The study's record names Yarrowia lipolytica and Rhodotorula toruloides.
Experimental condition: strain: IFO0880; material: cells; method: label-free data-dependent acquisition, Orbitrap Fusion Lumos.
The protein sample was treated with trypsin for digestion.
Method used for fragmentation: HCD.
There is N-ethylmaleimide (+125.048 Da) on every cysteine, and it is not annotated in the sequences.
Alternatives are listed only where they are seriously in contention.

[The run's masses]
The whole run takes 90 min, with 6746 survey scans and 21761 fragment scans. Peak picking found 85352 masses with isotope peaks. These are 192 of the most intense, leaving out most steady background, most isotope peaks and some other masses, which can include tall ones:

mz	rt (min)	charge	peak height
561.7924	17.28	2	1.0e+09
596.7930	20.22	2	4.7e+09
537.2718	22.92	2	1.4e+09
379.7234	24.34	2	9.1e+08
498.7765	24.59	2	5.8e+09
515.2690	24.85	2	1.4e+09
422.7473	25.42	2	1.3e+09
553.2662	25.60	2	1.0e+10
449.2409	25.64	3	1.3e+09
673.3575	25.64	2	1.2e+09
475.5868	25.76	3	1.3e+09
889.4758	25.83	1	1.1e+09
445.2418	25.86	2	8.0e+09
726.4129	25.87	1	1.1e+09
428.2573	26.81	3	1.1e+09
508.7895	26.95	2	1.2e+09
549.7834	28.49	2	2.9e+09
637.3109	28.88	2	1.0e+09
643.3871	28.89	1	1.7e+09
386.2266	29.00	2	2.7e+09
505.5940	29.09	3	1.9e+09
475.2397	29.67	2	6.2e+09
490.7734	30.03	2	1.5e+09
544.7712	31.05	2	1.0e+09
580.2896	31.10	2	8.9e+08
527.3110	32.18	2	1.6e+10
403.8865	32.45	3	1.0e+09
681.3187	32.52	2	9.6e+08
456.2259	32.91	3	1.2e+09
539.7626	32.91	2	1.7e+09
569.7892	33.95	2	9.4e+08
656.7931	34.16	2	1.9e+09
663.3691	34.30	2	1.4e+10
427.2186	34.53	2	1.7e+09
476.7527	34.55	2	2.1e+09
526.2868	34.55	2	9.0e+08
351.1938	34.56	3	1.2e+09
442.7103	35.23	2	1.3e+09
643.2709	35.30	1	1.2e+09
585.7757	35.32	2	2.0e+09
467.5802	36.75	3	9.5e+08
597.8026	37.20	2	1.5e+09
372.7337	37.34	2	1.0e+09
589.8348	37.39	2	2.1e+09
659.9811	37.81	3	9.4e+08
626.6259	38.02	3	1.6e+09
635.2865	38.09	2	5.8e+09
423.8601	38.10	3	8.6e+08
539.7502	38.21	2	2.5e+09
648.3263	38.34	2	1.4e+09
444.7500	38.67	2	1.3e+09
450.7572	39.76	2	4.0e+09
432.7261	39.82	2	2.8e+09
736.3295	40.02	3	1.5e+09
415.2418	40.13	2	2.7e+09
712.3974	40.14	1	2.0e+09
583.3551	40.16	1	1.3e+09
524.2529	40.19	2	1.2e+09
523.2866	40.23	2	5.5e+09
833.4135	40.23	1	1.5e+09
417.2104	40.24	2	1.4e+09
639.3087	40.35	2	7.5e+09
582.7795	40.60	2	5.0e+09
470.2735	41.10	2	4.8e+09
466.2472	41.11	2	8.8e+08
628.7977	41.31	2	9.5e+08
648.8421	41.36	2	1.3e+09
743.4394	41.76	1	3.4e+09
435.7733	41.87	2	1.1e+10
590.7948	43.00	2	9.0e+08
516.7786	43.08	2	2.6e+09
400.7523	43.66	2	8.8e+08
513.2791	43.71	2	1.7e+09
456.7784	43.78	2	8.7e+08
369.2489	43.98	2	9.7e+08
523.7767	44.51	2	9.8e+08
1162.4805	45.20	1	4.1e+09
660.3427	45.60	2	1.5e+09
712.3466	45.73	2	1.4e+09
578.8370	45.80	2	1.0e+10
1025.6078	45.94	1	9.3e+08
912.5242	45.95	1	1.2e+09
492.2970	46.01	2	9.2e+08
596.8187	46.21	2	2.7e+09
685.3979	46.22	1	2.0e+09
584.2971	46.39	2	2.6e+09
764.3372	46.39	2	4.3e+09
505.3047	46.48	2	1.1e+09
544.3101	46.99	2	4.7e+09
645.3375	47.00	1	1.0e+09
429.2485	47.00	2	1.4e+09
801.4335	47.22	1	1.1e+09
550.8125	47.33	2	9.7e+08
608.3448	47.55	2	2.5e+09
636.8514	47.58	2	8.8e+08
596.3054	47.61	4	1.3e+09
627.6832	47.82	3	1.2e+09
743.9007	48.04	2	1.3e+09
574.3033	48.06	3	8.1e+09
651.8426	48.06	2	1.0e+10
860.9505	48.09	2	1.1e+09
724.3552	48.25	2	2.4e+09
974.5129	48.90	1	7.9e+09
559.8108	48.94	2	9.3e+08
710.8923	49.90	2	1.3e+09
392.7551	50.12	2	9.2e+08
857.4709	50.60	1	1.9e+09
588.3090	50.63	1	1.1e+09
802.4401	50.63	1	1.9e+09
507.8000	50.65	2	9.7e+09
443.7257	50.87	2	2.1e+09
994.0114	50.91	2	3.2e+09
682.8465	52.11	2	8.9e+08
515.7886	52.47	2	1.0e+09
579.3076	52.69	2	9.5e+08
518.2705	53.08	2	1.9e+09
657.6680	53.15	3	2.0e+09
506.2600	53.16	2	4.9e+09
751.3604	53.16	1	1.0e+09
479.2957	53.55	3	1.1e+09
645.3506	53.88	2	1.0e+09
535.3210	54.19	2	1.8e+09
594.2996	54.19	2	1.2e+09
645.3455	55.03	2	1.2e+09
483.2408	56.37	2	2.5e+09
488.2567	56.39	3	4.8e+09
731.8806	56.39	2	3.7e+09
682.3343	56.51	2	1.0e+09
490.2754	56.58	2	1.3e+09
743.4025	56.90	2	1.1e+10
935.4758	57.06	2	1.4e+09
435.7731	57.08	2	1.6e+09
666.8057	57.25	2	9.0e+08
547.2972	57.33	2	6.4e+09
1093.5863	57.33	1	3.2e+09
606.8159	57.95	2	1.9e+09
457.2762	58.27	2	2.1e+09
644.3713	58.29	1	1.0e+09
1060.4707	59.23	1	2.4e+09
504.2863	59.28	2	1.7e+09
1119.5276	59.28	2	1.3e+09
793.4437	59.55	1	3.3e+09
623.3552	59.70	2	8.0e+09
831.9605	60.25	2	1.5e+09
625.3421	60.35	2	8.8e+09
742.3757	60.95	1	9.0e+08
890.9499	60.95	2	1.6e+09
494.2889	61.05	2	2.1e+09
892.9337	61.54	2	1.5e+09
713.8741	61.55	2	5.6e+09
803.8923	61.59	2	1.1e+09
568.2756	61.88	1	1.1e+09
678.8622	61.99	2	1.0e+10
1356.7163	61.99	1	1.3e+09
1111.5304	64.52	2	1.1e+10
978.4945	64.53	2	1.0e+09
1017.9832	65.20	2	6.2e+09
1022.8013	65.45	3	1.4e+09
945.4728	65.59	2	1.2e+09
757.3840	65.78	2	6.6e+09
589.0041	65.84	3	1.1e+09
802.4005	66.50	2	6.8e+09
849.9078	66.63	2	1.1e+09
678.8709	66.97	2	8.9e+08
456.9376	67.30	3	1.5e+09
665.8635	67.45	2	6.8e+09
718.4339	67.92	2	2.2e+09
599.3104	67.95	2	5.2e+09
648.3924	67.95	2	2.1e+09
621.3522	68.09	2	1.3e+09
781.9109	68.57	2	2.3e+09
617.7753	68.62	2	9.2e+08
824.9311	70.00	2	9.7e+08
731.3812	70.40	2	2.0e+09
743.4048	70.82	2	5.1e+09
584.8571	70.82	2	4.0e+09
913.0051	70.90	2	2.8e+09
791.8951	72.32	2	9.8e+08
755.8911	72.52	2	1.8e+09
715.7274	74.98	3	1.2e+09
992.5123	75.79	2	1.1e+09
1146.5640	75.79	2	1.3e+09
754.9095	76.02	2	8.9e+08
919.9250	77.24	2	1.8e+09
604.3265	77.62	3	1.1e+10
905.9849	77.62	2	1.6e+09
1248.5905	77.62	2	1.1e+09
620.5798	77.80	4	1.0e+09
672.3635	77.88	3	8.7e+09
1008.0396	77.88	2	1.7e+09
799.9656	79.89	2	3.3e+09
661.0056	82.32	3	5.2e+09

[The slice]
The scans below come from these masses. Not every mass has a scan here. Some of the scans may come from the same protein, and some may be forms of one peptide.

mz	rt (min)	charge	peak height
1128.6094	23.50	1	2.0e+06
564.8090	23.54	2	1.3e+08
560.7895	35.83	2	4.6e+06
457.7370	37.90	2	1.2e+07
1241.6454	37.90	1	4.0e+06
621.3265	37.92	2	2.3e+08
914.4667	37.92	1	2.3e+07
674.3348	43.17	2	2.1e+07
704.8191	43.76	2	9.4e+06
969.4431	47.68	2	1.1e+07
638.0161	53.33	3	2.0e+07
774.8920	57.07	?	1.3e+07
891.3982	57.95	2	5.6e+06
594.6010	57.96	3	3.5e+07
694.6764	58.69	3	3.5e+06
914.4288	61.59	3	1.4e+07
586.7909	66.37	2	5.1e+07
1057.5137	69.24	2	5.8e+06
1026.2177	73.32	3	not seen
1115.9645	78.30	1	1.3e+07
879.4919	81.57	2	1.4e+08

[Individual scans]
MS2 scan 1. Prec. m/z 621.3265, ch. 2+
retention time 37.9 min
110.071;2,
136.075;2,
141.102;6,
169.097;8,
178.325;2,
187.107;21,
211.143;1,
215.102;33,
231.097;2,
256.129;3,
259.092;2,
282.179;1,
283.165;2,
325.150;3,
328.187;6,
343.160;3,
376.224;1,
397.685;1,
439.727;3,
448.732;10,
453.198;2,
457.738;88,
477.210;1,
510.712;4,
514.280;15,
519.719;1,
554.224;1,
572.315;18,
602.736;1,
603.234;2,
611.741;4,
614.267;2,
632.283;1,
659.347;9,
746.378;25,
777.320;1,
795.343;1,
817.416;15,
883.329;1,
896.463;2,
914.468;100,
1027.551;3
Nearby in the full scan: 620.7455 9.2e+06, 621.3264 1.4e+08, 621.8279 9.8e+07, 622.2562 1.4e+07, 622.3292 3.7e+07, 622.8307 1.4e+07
Sequence: DVLPASSPAGATR
Reliability: secure, 99%
Source protein: 3-hydroxyisobutyrate dehydrogenase (FGENESH: predicted gene_4.168, A0A0K3CH66)
Ions assigned: int(PA-CO) = 141.10 | int(PA) = 169.10 | a_2+ = 187.11 | int(LP) = 211.14 | b_2+ = 215.10 | int(PAS) = 256.13 | int(LPA) = 282.18 | b_3+ = 328.19 | int(PASS) = 343.16 | y_10-H2O++ = 448.73 | y_10++ = 457.74 | y_11++ = 514.28 | y_6+ = 572.32 | y_7+ = 659.35 | y_8+ = 746.38 | y_9+ = 817.42 | y_10-H2O+ = 896.46 | y_10+ = 914.47 | y_11+ = 1027.55

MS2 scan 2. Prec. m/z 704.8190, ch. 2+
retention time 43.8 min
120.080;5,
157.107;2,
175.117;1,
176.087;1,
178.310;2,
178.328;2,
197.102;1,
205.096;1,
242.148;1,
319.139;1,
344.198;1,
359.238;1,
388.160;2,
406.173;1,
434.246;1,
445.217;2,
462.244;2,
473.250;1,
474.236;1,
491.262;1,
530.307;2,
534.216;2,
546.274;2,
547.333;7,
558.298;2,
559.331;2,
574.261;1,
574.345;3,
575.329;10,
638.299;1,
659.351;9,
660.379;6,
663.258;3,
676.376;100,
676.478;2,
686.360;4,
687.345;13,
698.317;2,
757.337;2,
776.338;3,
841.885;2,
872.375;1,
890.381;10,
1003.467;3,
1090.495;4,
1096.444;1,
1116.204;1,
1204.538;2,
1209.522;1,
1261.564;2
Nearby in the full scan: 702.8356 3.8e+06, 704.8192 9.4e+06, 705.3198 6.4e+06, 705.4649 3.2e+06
Sequence: FGNSINLEREDD
Reliability: secure, 99%
Source protein: Prefoldin subunit 4 (FGENESH: predicted gene_2.28, A0A0K3C817)
Ions assigned: imm(F) = 120.08 | b_2+ = 205.10 | b_3+ = 319.14 | b_4-H2O+ = 388.16 | b_4+ = 406.17 | y_4+ = 534.22 | b_11++ = 638.30 | y_5+ = 663.26 | y_6+ = 776.34 | y_7-H2O+ = 872.38 | y_7+ = 890.38 | y_8+ = 1003.47 | y_9+ = 1090.50 | y_10+ = 1204.54 | y_11+ = 1261.56

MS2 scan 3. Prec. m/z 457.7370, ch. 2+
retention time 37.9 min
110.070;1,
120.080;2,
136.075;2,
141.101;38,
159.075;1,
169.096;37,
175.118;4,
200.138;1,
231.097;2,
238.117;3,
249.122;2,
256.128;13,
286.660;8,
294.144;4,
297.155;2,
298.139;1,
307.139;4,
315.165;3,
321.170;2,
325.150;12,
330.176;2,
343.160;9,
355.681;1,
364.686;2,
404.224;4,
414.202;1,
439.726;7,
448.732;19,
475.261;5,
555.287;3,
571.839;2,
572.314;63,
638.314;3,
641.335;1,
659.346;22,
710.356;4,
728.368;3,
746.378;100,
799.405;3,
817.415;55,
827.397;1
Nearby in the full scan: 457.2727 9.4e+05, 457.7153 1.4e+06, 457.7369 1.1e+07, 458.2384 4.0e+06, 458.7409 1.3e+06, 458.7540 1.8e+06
Relative to scan 1, the neutral mass is about 327.18 Da lighter. The two peak together, so the shorter may have broken off the longer in the ion source. Recurring here: scan 1's y_6+, y_7+, y_8+ and y_9+.
Sequence: PASSPAGATR
Reliability: secure, 99%
Source protein: 3-hydroxyisobutyrate dehydrogenase (FGENESH: predicted gene_4.168, A0A0K3CH66)
Ions assigned: a_2+ = 141.10 | int(AS) = 159.08 | b_2+ = 169.10 | y_1+ = 175.12 | b_3-H2O+ = 238.12 | b_3+ = 256.13 | y_6++ = 286.66 | int(PAGA) = 297.16 | a_4+ = 315.17 | y_7-H2O++ = 321.17 | b_4-H2O+ = 325.15 | y_7++ = 330.18 | b_4+ = 343.16 | y_8-H2O++ = 364.69 | y_4+ = 404.22 | p-H2O++ = 448.73 | y_5+ = 475.26 | y_6-NH3+ = 555.29 | y_6+ = 572.31 | y_7-H2O+ = 641.34 | y_7+ = 659.35 | y_8-H2O+ = 728.37 | y_8+ = 746.38 | y_9-H2O+ = 799.41 | y_9+ = 817.42

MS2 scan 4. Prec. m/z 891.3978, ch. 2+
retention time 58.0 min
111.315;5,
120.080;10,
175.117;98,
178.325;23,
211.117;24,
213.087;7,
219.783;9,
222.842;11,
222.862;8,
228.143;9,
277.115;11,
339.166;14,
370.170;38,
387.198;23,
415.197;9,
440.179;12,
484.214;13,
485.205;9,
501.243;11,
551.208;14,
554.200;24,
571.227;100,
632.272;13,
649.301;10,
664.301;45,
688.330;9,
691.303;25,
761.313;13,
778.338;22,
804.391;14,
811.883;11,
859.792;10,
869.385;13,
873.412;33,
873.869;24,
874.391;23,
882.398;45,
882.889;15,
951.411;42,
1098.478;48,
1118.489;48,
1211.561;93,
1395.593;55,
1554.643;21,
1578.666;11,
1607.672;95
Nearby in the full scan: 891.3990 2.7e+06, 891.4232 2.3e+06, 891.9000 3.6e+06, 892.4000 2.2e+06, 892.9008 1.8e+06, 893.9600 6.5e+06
Sequence: ARCDIFGTEYNPDR
Reliability: secure, 99%
Source protein: Small ribosomal subunit protein mS33 (FGENESH: predicted gene_7.183, A0A0K3CH63)
Ions assigned: imm(F) = 120.08 | y_1+ = 175.12 | b_2-NH3+ = 211.12 | int(PD) = 213.09 | b_2+ = 228.14 | y_3-NH3+ = 370.17 | y_3+ = 387.20 | y_4-NH3+ = 484.21 | y_4+ = 501.24 | b_4-NH3+ = 554.20 | b_4+ = 571.23 | b_10-H2O++ = 632.27 | y_5+ = 664.30 | p-H2O++ = 882.40 | p-NH3++ = 882.89 | y_8+ = 951.41 | y_9+ = 1098.48 | b_9+ = 1118.49 | y_10+ = 1211.56 | b_11+ = 1395.59 | y_12+ = 1554.64 | b_13+ = 1607.67

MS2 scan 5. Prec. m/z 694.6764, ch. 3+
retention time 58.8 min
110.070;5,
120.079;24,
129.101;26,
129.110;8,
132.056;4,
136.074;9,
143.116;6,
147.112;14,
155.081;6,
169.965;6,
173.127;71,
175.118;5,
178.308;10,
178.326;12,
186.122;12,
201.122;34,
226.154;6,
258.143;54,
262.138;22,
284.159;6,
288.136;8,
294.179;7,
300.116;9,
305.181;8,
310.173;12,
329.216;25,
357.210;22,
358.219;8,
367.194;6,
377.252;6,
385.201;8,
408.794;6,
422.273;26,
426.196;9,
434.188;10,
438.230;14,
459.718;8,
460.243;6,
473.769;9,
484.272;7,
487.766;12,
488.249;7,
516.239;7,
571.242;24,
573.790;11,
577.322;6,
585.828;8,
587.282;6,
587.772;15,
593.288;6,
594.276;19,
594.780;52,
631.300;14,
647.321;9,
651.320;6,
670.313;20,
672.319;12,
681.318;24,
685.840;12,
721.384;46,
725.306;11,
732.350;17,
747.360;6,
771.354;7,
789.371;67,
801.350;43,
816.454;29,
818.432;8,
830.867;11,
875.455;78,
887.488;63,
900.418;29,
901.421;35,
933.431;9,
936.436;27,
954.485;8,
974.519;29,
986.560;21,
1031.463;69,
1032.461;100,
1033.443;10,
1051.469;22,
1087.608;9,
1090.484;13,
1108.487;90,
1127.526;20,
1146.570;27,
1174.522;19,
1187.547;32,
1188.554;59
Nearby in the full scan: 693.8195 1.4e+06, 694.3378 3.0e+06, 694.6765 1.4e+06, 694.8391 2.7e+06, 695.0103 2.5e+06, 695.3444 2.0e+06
Sequence: KPPVPSDPGVGDFGTSSFYK
Reliability: secure, 99%
Source protein: Proteophosphoglycan ppg4 (FGENESH: predicted gene_7.513, A0A0K3CHZ7)
Ions assigned: imm(F) = 120.08 | y_1-H2O+ = 129.10 | imm(Y) = 136.07 | y_1+ = 147.11 | b_2+ = 226.15 | int(VPS) = 284.16 | int(PPV) = 294.18 | int(PSD) = 300.12 | y_2+ = 310.17 | b_4+ = 422.27 | int(PGVGD) = 426.20 | b_9++ = 438.23 | y_8-H2O++ = 459.72 | b_10++ = 487.77 | b_12++ = 573.79 | int(PPVPSD) = 593.29 | y_5+ = 631.30 | b_13++ = 647.32 | y_13-H2O++ = 672.32 | y_13++ = 681.32 | b_7+ = 721.38 | y_6+ = 732.35 | y_7-H2O+ = 771.35 | y_7+ = 789.37 | b_8+ = 818.43 | y_16++ = 830.87 | b_9+ = 875.46 | y_8+ = 936.44 | b_10+ = 974.52 | y_9-H2O+ = 1033.44 | y_9+ = 1051.47 | y_10-H2O+ = 1090.48 | y_10+ = 1108.49 | b_12+ = 1146.57

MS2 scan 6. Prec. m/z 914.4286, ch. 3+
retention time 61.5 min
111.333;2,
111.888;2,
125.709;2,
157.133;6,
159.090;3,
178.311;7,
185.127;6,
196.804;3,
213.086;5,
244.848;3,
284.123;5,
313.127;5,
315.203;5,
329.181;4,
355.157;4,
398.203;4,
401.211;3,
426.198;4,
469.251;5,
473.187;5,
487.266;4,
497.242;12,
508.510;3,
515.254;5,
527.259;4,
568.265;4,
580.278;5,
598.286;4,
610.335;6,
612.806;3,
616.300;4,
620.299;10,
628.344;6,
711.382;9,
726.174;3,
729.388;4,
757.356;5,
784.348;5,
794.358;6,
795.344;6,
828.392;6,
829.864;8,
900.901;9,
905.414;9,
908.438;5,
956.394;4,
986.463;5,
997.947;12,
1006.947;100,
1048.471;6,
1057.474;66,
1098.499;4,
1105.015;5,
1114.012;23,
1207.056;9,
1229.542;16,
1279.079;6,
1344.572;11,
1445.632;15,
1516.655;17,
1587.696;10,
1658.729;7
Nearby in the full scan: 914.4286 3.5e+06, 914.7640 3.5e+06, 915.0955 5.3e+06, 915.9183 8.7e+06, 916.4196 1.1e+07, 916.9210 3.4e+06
Sequence: ALGSWLTPDAAAAATDGDAASAHGNGSASK
Reliability: secure, 99%
Source protein: Proteophosphoglycan ppg4 (FGENESH: predicted gene_7.513, A0A0K3CHZ7)
Ions assigned: a_2+ = 157.13 | imm(W) = 159.09 | b_2+ = 185.13 | int(PD) = 213.09 | int(PDA) = 284.12 | b_4+ = 329.18 | int(PDAA) = 355.16 | int(PDAAA) = 426.20 | a_5+ = 487.27 | b_5-H2O+ = 497.24 | b_5+ = 515.25 | b_6-H2O+ = 610.34 | y_7+ = 620.30 | b_6+ = 628.34 | b_7-H2O+ = 711.38 | b_7+ = 729.39 | y_8+ = 757.36 | y_18++ = 794.36 | y_9+ = 828.39 | y_19++ = 829.86 | y_21++ = 900.90 | y_11+ = 986.46 | y_23-H2O++ = 997.95 | y_23++ = 1006.95 | y_24-H2O++ = 1048.47 | y_24++ = 1057.47 | y_25-H2O++ = 1105.02 | y_25++ = 1114.01 | y_26++ = 1207.06 | y_14+ = 1229.54 | y_28++ = 1279.08 | y_15+ = 1344.57 | y_16+ = 1445.63 | y_17+ = 1516.66 | y_18+ = 1587.70 | y_19+ = 1658.73

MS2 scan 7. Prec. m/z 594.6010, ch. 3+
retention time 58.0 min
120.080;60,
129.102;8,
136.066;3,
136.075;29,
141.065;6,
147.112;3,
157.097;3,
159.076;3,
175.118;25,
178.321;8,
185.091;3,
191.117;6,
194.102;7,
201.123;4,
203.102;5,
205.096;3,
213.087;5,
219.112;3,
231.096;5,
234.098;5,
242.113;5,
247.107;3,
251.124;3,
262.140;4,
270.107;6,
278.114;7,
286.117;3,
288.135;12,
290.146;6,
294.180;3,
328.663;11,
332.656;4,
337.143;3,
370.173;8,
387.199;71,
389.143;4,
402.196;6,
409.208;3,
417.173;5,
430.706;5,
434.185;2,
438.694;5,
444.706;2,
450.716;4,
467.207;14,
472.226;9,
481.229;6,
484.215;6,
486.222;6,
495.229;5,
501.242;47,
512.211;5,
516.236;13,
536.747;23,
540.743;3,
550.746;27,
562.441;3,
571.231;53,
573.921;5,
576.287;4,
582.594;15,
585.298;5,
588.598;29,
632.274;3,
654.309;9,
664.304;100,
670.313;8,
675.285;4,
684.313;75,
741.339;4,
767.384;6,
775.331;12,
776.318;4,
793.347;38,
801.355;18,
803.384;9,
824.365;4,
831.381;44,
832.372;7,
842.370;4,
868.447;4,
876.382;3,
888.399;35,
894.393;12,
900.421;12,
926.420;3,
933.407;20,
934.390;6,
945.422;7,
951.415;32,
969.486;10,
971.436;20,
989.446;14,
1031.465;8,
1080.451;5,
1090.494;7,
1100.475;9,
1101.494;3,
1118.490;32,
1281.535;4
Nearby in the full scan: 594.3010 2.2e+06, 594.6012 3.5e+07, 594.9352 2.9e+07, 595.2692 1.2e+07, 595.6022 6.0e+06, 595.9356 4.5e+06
The same neutral mass as scan 4, in a different charge state and at about the same time. The peaks in common include scan 4's b_4+, b_9+, y_1+, y_3+, y_4+, y_5+ and y_8+.
Sequence: ARCDIFGTEYNPDR
Reliability: secure, 99%
Source protein: Small ribosomal subunit protein mS33 (FGENESH: predicted gene_7.183, A0A0K3CH63)
Ions assigned: imm(F) = 120.08 | imm(Y) = 136.08 | int(GT-H2O) = 141.07 | int(GT) = 159.08 | y_1+ = 175.12 | int(PD-CO) = 185.09 | y_3++ = 194.10 | int(TE-CO) = 203.10 | int(FG) = 205.10 | int(PD) = 213.09 | int(TE) = 231.10 | y_4++ = 251.12 | int(YN) = 278.11 | b_4++ = 286.12 | y_2+ = 290.15 | y_5++ = 332.66 | y_3-NH3+ = 370.17 | y_3+ = 387.20 | y_7-H2O++ = 438.69 | b_7++ = 444.71 | y_8-H2O++ = 467.21 | y_4-NH3+ = 484.22 | b_8-H2O++ = 486.22 | b_8++ = 495.23 | y_4+ = 501.24 | y_9-H2O++ = 540.74 | b_9-H2O++ = 550.75 | b_4+ = 571.23 | p-H2O+++ = 588.60 | b_10-H2O++ = 632.27 | y_5+ = 664.30 | b_5+ = 684.31 | y_6-H2O+ = 775.33 | y_6-NH3+ = 776.32 | y_6+ = 793.35 | a_6+ = 803.38 | b_6+ = 831.38 | y_7-H2O+ = 876.38 | b_7+ = 888.40 | y_7+ = 894.39 | y_8-H2O+ = 933.41 | y_8-NH3+ = 934.39 | y_8+ = 951.42 | b_8-H2O+ = 971.44 | b_8+ = 989.45 | a_9+ = 1090.49 | b_9-H2O+ = 1100.48 | b_9+ = 1118.49

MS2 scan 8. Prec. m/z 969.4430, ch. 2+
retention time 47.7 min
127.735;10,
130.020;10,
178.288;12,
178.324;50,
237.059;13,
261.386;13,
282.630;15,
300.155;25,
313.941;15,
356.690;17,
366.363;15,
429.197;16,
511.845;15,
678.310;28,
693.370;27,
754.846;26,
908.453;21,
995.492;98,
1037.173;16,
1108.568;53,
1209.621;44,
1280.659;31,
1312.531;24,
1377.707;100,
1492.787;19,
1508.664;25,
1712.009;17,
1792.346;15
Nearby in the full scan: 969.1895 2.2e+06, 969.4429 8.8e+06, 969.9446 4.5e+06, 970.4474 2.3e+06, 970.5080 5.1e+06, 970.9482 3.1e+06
Sequence: NTDDDPATLSSQYNLQR
Reliability: probable, 90%
Source protein: CN hydrolase domain-containing protein (FGENESH: predicted gene_6.313, A0A0K3CG80)
Ions assigned: y_5+ = 693.37 | y_7+ = 908.45 | y_8+ = 995.49 | y_9+ = 1108.57 | y_10+ = 1209.62 | y_11+ = 1280.66 | y_12+ = 1377.71

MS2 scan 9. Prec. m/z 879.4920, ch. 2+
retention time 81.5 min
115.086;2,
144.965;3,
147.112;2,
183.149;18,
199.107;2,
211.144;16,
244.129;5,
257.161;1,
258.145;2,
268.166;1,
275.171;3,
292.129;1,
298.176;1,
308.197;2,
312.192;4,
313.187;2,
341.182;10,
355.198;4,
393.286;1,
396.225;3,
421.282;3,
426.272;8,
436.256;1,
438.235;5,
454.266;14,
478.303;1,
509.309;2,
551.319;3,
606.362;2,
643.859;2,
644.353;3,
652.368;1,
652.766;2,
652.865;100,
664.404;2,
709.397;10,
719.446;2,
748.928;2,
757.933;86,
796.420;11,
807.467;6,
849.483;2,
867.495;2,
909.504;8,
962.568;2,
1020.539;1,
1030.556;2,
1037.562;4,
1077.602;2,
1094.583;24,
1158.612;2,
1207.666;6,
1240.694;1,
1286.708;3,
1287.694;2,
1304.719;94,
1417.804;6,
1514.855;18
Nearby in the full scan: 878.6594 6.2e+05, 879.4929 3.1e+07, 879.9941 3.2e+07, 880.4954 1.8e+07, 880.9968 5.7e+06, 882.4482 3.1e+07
Sequence: SGVPLPLGQLSGTLYQK
Reliability: secure, 99%
Source protein: 3-hydroxyisobutyrate dehydrogenase (FGENESH: predicted gene_4.168, A0A0K3CH66)
Ions assigned: y_1+ = 147.11 | int(PL-CO) = 183.15 | int(PL) = 211.14 | b_3+ = 244.13 | y_2-H2O+ = 257.16 | y_2-NH3+ = 258.15 | int(PLG) = 268.17 | y_2+ = 275.17 | int(YQ) = 292.13 | int(PLP) = 308.20 | a_4+ = 313.19 | b_4+ = 341.18 | int(PLGQ) = 396.23 | int(PLPL) = 421.28 | a_5+ = 426.27 | b_5-H2O+ = 436.26 | y_3+ = 438.24 | b_5+ = 454.27 | int(PLPLG) = 478.30 | int(PLGQL) = 509.31 | b_6+ = 551.32 | int(PLPLGQ) = 606.36 | y_12-H2O++ = 643.86 | y_12-NH3++ = 644.35 | y_5+ = 652.37 | y_12++ = 652.87 | b_7+ = 664.40 | y_14-H2O++ = 748.93 | y_14++ = 757.93 | y_7+ = 796.42 | y_15++ = 807.47 | b_9+ = 849.48 | y_8+ = 909.50 | b_10+ = 962.57 | y_9-NH3+ = 1020.54 | y_9+ = 1037.56 | y_10+ = 1094.58 | b_13+ = 1207.67 | y_12-H2O+ = 1286.71 | y_12-NH3+ = 1287.69 | y_12+ = 1304.72 | y_13+ = 1417.80 | y_14+ = 1514.86

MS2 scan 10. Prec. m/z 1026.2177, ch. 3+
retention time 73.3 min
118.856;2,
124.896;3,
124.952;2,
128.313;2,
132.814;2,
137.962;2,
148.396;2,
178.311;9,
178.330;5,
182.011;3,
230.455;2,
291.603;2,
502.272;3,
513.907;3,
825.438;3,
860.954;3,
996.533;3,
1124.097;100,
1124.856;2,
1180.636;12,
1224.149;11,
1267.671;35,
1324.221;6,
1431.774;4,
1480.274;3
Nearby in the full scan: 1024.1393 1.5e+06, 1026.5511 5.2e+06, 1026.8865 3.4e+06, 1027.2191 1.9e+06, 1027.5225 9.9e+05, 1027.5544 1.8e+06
Sequence: TLNTLSSLPASATVAPFSSPARPGPIRPSPS
Reliability: probable, 90%
Source protein: Uncharacterized protein (FGENESH: predicted gene_2.365, A0A0K3C9Z1)
Ions assigned: y_16++ = 825.44 | y_17++ = 860.95 | y_20++ = 996.53 | y_23++ = 1124.10 | y_24++ = 1180.64 | y_25++ = 1224.15 | b_26++ = 1267.67 | y_27++ = 1324.22 | y_29++ = 1431.77

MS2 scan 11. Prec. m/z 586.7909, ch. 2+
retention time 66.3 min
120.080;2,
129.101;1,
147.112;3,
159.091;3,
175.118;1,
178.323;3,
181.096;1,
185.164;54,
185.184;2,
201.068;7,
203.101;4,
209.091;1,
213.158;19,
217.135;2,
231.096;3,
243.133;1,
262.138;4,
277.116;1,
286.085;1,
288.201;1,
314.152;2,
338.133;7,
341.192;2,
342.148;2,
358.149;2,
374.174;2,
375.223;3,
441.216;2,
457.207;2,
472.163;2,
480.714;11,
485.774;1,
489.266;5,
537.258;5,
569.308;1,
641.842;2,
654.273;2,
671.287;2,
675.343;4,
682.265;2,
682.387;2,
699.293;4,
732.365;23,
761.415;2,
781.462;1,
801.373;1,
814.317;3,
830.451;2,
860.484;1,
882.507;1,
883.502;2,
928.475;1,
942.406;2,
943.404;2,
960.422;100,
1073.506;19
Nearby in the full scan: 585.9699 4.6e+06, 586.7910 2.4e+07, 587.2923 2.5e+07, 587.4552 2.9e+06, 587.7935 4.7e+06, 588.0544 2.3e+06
Sequence: VLCGWNLDK
Reliability: secure, 99%
Source protein: BY PROTMAP: gi|647396817|emb|CDR39393.1| RHTO0S04e04698g1_1 [Rhodosporidium toruloides] (FGENESH: predicted gene_9.165, A0A0K3CJ41)
Ions assigned: y_1-H2O+ = 129.10 | y_1+ = 147.11 | imm(W) = 159.09 | a_2+ = 185.16 | b_2+ = 213.16 | y_2+ = 262.14 | int(CG) = 286.09 | int(LC-CO) = 314.15 | int(LC) = 342.15 | int(GWN) = 358.15 | y_3+ = 375.22 | b_3+ = 441.22 | int(CGW) = 472.16 | y_7++ = 480.71 | y_4+ = 489.27 | y_8++ = 537.26 | y_5+ = 675.34 | y_6+ = 732.37 | y_7-H2O+ = 942.41 | y_7-NH3+ = 943.40 | y_7+ = 960.42 | y_8+ = 1073.51

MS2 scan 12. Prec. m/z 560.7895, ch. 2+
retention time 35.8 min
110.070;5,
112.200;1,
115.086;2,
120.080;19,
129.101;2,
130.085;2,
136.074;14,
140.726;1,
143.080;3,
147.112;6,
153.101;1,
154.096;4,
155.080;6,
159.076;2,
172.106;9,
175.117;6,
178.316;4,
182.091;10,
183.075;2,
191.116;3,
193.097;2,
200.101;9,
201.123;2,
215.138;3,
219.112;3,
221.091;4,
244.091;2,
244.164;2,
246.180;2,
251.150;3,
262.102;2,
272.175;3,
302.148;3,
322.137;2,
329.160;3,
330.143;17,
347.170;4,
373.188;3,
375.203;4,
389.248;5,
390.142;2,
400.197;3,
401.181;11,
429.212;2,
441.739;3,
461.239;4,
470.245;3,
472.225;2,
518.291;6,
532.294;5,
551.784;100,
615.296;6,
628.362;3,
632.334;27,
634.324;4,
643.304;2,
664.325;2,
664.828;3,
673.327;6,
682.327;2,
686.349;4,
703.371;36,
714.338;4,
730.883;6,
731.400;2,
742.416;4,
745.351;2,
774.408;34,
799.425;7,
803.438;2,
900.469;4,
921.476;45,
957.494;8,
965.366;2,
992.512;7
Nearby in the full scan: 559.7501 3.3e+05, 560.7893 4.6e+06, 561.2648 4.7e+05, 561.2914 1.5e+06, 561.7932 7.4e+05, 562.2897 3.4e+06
Sequence: QAFAANETLR
Reliability: secure, 99%
Source protein: RHTO0S19e00980g1_1 (RHTO0S_19e00980g, A0A061BH03)
Ions assigned: int(AA-CO) = 115.09 | imm(F) = 120.08 | int(AA) = 143.08 | a_2+ = 172.11 | y_1+ = 175.12 | b_2-H2O+ = 182.09 | b_2-NH3+ = 183.08 | int(AF-CO) = 191.12 | b_2+ = 200.10 | int(TL) = 215.14 | int(AF) = 219.11 | int(NE) = 244.09 | b_3-H2O+ = 329.16 | b_3-NH3+ = 330.14 | b_3+ = 347.17 | y_3+ = 389.25 | b_4-H2O+ = 400.20 | b_4-NH3+ = 401.18 | y_8++ = 461.24 | y_4+ = 518.29 | p-H2O++ = 551.78 | y_5+ = 632.33 | y_6-NH3+ = 686.35 | y_6+ = 703.37 | y_7+ = 774.41 | y_8+ = 921.48 | y_9+ = 992.51

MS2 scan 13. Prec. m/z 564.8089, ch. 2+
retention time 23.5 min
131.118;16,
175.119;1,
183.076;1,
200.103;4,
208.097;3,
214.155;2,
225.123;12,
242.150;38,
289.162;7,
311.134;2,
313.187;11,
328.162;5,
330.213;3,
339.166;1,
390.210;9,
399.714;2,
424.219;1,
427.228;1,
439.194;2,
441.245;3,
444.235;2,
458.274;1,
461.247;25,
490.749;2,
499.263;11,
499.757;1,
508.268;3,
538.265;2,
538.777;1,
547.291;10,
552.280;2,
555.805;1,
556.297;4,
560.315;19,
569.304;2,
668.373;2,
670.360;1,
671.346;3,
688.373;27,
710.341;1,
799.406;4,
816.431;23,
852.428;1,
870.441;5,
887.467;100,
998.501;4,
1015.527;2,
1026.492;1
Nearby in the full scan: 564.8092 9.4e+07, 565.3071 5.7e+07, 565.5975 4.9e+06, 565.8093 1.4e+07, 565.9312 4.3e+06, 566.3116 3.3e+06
Sequence: LQAQQVATGGR
Reliability: secure, 99%
Source protein: Uncharacterized protein (AAT19DRAFT_13599, A0A2T0AC04)
Ions assigned: y_1+ = 175.12 | int(QA) = 200.10 | a_2+ = 214.16 | b_2-NH3+ = 225.12 | b_2+ = 242.15 | y_3+ = 289.16 | b_3+ = 313.19 | int(QAQ) = 328.16 | y_4+ = 390.21 | y_8-H2O++ = 399.71 | b_4-NH3+ = 424.22 | int(AQQV) = 427.23 | b_4+ = 441.25 | y_9++ = 444.24 | y_5+ = 461.25 | y_10-H2O++ = 499.26 | y_10-NH3++ = 499.76 | y_10++ = 508.27 | b_5-NH3+ = 552.28 | p-H2O++ = 555.81 | p-NH3++ = 556.30 | y_6+ = 560.32 | b_5+ = 569.30 | b_6+ = 668.37 | y_7-H2O+ = 670.36 | y_7-NH3+ = 671.35 | y_7+ = 688.37 | y_8-NH3+ = 799.41 | y_8+ = 816.43 | y_9-NH3+ = 870.44 | y_9+ = 887.47 | y_10-NH3+ = 998.50 | y_10+ = 1015.53

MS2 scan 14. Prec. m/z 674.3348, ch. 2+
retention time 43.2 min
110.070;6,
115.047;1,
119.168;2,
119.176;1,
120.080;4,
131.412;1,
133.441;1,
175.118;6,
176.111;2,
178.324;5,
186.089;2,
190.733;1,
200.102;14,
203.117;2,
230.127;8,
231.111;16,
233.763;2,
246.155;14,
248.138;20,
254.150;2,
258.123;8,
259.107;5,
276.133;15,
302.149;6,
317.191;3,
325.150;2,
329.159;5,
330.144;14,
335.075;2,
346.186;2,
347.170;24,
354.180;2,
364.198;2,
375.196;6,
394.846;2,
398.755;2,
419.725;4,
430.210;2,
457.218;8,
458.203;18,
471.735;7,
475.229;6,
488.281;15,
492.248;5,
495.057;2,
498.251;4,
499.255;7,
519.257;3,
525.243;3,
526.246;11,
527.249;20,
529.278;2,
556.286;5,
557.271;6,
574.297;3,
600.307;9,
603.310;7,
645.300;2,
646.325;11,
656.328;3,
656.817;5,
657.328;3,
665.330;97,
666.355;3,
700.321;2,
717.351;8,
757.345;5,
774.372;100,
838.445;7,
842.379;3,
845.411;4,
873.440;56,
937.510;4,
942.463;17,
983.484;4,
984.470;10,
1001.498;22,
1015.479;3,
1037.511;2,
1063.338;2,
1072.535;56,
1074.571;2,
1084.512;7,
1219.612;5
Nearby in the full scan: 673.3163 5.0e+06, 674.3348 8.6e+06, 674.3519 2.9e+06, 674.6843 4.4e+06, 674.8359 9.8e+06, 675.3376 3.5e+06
Sequence: QFAQVGNDLEAR
Reliability: secure, 99%
Source protein: RHTO0S19e01178g1_1 (RHTO0S_19e01178g, A0A061BNL2)
Ions assigned: imm(F) = 120.08 | y_1+ = 175.12 | int(AQ) = 200.10 | y_2+ = 246.16 | a_2+ = 248.14 | b_2-H2O+ = 258.12 | b_2-NH3+ = 259.11 | b_2+ = 276.13 | b_3-H2O+ = 329.16 | b_3-NH3+ = 330.14 | b_3+ = 347.17 | y_3+ = 375.20 | b_4-H2O+ = 457.22 | b_4-NH3+ = 458.20 | b_4+ = 475.23 | y_4+ = 488.28 | y_9-H2O++ = 492.25 | b_5-H2O+ = 556.29 | b_5-NH3+ = 557.27 | b_5+ = 574.30 | y_5+ = 603.31 | p-H2O++ = 665.33 | y_6-NH3+ = 700.32 | y_6+ = 717.35 | y_7-NH3+ = 757.35 | y_7+ = 774.37 | b_8-H2O+ = 842.38 | y_8+ = 873.44 | y_9-H2O+ = 983.48 | y_9-NH3+ = 984.47 | y_9+ = 1001.50 | y_10+ = 1072.54 | b_10-H2O+ = 1084.51 | y_11+ = 1219.61

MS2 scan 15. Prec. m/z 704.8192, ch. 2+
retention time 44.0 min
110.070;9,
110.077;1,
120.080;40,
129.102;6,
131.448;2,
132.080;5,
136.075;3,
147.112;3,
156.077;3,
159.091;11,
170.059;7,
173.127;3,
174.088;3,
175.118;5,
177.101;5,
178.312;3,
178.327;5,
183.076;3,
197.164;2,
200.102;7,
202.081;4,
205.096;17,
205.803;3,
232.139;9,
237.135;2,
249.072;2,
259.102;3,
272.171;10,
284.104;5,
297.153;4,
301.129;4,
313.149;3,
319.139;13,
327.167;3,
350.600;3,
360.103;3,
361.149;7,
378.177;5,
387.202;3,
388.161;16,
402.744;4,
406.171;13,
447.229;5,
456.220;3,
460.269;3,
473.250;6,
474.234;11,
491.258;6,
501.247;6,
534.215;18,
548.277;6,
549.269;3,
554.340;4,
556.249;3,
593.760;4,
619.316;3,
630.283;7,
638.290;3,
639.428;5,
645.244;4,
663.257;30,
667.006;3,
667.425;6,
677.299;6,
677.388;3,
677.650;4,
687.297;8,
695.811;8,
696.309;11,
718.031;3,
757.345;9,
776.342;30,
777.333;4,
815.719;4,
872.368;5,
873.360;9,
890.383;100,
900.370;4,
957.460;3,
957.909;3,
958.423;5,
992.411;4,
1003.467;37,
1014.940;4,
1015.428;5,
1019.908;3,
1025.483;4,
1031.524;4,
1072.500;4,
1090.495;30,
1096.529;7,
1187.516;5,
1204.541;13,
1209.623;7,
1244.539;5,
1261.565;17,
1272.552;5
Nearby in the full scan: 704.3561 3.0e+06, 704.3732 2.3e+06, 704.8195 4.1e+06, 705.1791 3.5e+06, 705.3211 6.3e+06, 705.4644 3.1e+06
Same precursor as scan 2 and at about the same time. The peaks in common include scan 2's y_4+, y_5+, y_6+, y_7+, y_8+, y_9+, y_10+ and y_11+.
Sequence: FGNSINLEREDD
Reliability: secure, 99%
Source protein: Prefoldin subunit 4 (FGENESH: predicted gene_2.28, A0A0K3C817)
Ions assigned: imm(F) = 120.08 | int(NS-CO) = 174.09 | a_2+ = 177.10 | int(NS) = 202.08 | b_2+ = 205.10 | y_2+ = 249.07 | int(GNS) = 259.10 | b_3-H2O+ = 301.13 | b_3+ = 319.14 | y_3-H2O+ = 360.10 | a_4+ = 378.18 | b_4-H2O+ = 388.16 | b_4+ = 406.17 | b_5-H2O+ = 501.25 | y_4+ = 534.22 | y_5-H2O+ = 645.24 | y_5+ = 663.26 | p-H2O++ = 695.81 | p-NH3++ = 696.31 | y_6+ = 776.34 | y_7-H2O+ = 872.37 | y_7-NH3+ = 873.36 | y_7+ = 890.38 | y_8+ = 1003.47 | b_9+ = 1031.52 | y_9+ = 1090.50 | y_10-NH3+ = 1187.52 | y_10+ = 1204.54 | y_11-NH3+ = 1244.54 | y_11+ = 1261.57

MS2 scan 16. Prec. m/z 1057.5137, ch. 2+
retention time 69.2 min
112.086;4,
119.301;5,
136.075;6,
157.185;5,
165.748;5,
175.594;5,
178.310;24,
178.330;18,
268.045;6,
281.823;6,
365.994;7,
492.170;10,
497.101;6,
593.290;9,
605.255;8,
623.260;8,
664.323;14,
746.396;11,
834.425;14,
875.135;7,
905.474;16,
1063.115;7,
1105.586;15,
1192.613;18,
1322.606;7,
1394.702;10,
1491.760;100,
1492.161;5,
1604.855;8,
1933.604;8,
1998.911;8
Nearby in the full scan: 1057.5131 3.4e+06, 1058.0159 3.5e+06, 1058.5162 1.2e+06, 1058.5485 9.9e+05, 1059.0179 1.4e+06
Sequence: SSGYDLPTTSSIAGLATTTDR
Reliability: probable, 90%
Source protein: Uncharacterized protein (AAT19DRAFT_14910, A0A2T0A953)
Ions assigned: imm(R-NH3) = 112.09 | imm(Y) = 136.08 | b_5-H2O+ = 492.17 | y_5+ = 593.29 | b_6-H2O+ = 605.26 | b_6+ = 623.26 | y_6+ = 664.32 | y_15++ = 746.40 | y_8+ = 834.43 | y_9+ = 905.47 | y_11+ = 1105.59 | y_12+ = 1192.61 | y_14+ = 1394.70 | y_15+ = 1491.76 | y_16+ = 1604.86

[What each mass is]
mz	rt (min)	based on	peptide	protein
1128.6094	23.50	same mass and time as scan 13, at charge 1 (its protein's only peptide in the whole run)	LQAQQVATGGR	Uncharacterized protein (A0A2T0AC04) (rests on one peptide)
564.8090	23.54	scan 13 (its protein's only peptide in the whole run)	LQAQQVATGGR	Uncharacterized protein (A0A2T0AC04) (rests on one peptide)
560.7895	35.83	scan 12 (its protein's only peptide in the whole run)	QAFAANETLR	RHTO0S19e00980g1_1 (A0A061BH03) (rests on one peptide)
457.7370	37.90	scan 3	PASSPAGATR	3-hydroxyisobutyrate dehydrogenase (A0A0K3CH66)
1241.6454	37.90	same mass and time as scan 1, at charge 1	DVLPASSPAGATR	3-hydroxyisobutyrate dehydrogenase (A0A0K3CH66)
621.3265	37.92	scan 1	DVLPASSPAGATR	3-hydroxyisobutyrate dehydrogenase (A0A0K3CH66)
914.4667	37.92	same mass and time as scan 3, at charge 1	PASSPAGATR	3-hydroxyisobutyrate dehydrogenase (A0A0K3CH66)
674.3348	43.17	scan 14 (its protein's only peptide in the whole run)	QFAQVGNDLEAR	RHTO0S19e01178g1_1 (A0A061BNL2) (rests on one peptide)
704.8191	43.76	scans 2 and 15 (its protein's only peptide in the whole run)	FGNSINLEREDD	Prefoldin subunit 4 (A0A0K3C817) (rests on one peptide)
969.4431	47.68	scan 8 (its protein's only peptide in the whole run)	NTDDDPATLSSQYNLQR	CN hydrolase domain-containing protein (A0A0K3CG80) (rests on one peptide)
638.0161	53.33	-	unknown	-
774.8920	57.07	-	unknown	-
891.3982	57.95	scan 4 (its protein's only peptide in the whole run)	ARCDIFGTEYNPDR	Small ribosomal subunit protein mS33 (A0A0K3CH63) (rests on one peptide)
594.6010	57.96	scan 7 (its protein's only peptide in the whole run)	ARCDIFGTEYNPDR	Small ribosomal subunit protein mS33 (A0A0K3CH63) (rests on one peptide)
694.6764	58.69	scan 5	KPPVPSDPGVGDFGTSSFYK	Proteophosphoglycan ppg4 (A0A0K3CHZ7)
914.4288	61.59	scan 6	ALGSWLTPDAAAAATDGDAASAHGNGSASK	Proteophosphoglycan ppg4 (A0A0K3CHZ7)
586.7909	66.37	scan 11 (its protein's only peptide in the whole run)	VLCGWNLDK	BY PROTMAP: gi|647396817|emb|CDR39393.1| RHTO0S04e04698g1_1 [Rhodosporidium toruloides] (A0A0K3CJ41) (rests on one peptide)
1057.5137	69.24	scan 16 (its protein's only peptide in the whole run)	SSGYDLPTTSSIAGLATTTDR	Uncharacterized protein (A0A2T0A953) (rests on one peptide)
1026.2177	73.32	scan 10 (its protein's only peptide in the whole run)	TLNTLSSLPASATVAPFSSPARPGPIRPSPS	Uncharacterized protein (A0A0K3C9Z1) (rests on one peptide)
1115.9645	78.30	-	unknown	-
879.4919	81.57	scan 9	SGVPLPLGQLSGTLYQK	3-hydroxyisobutyrate dehydrogenase (A0A0K3CH66)

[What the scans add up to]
- Scans 1, 3 and 9: 3 peptides of 3-hydroxyisobutyrate dehydrogenase (FGENESH: predicted gene_4.168, A0A0K3CH66). These scans cover residues 83-95 and 349-365 of its 404 residues.
- Scans 5 and 6: 2 peptides of Proteophosphoglycan ppg4 (FGENESH: predicted gene_7.513, A0A0K3CHZ7). These scans cover residues 180-199 and 643-672 of its 2649 residues.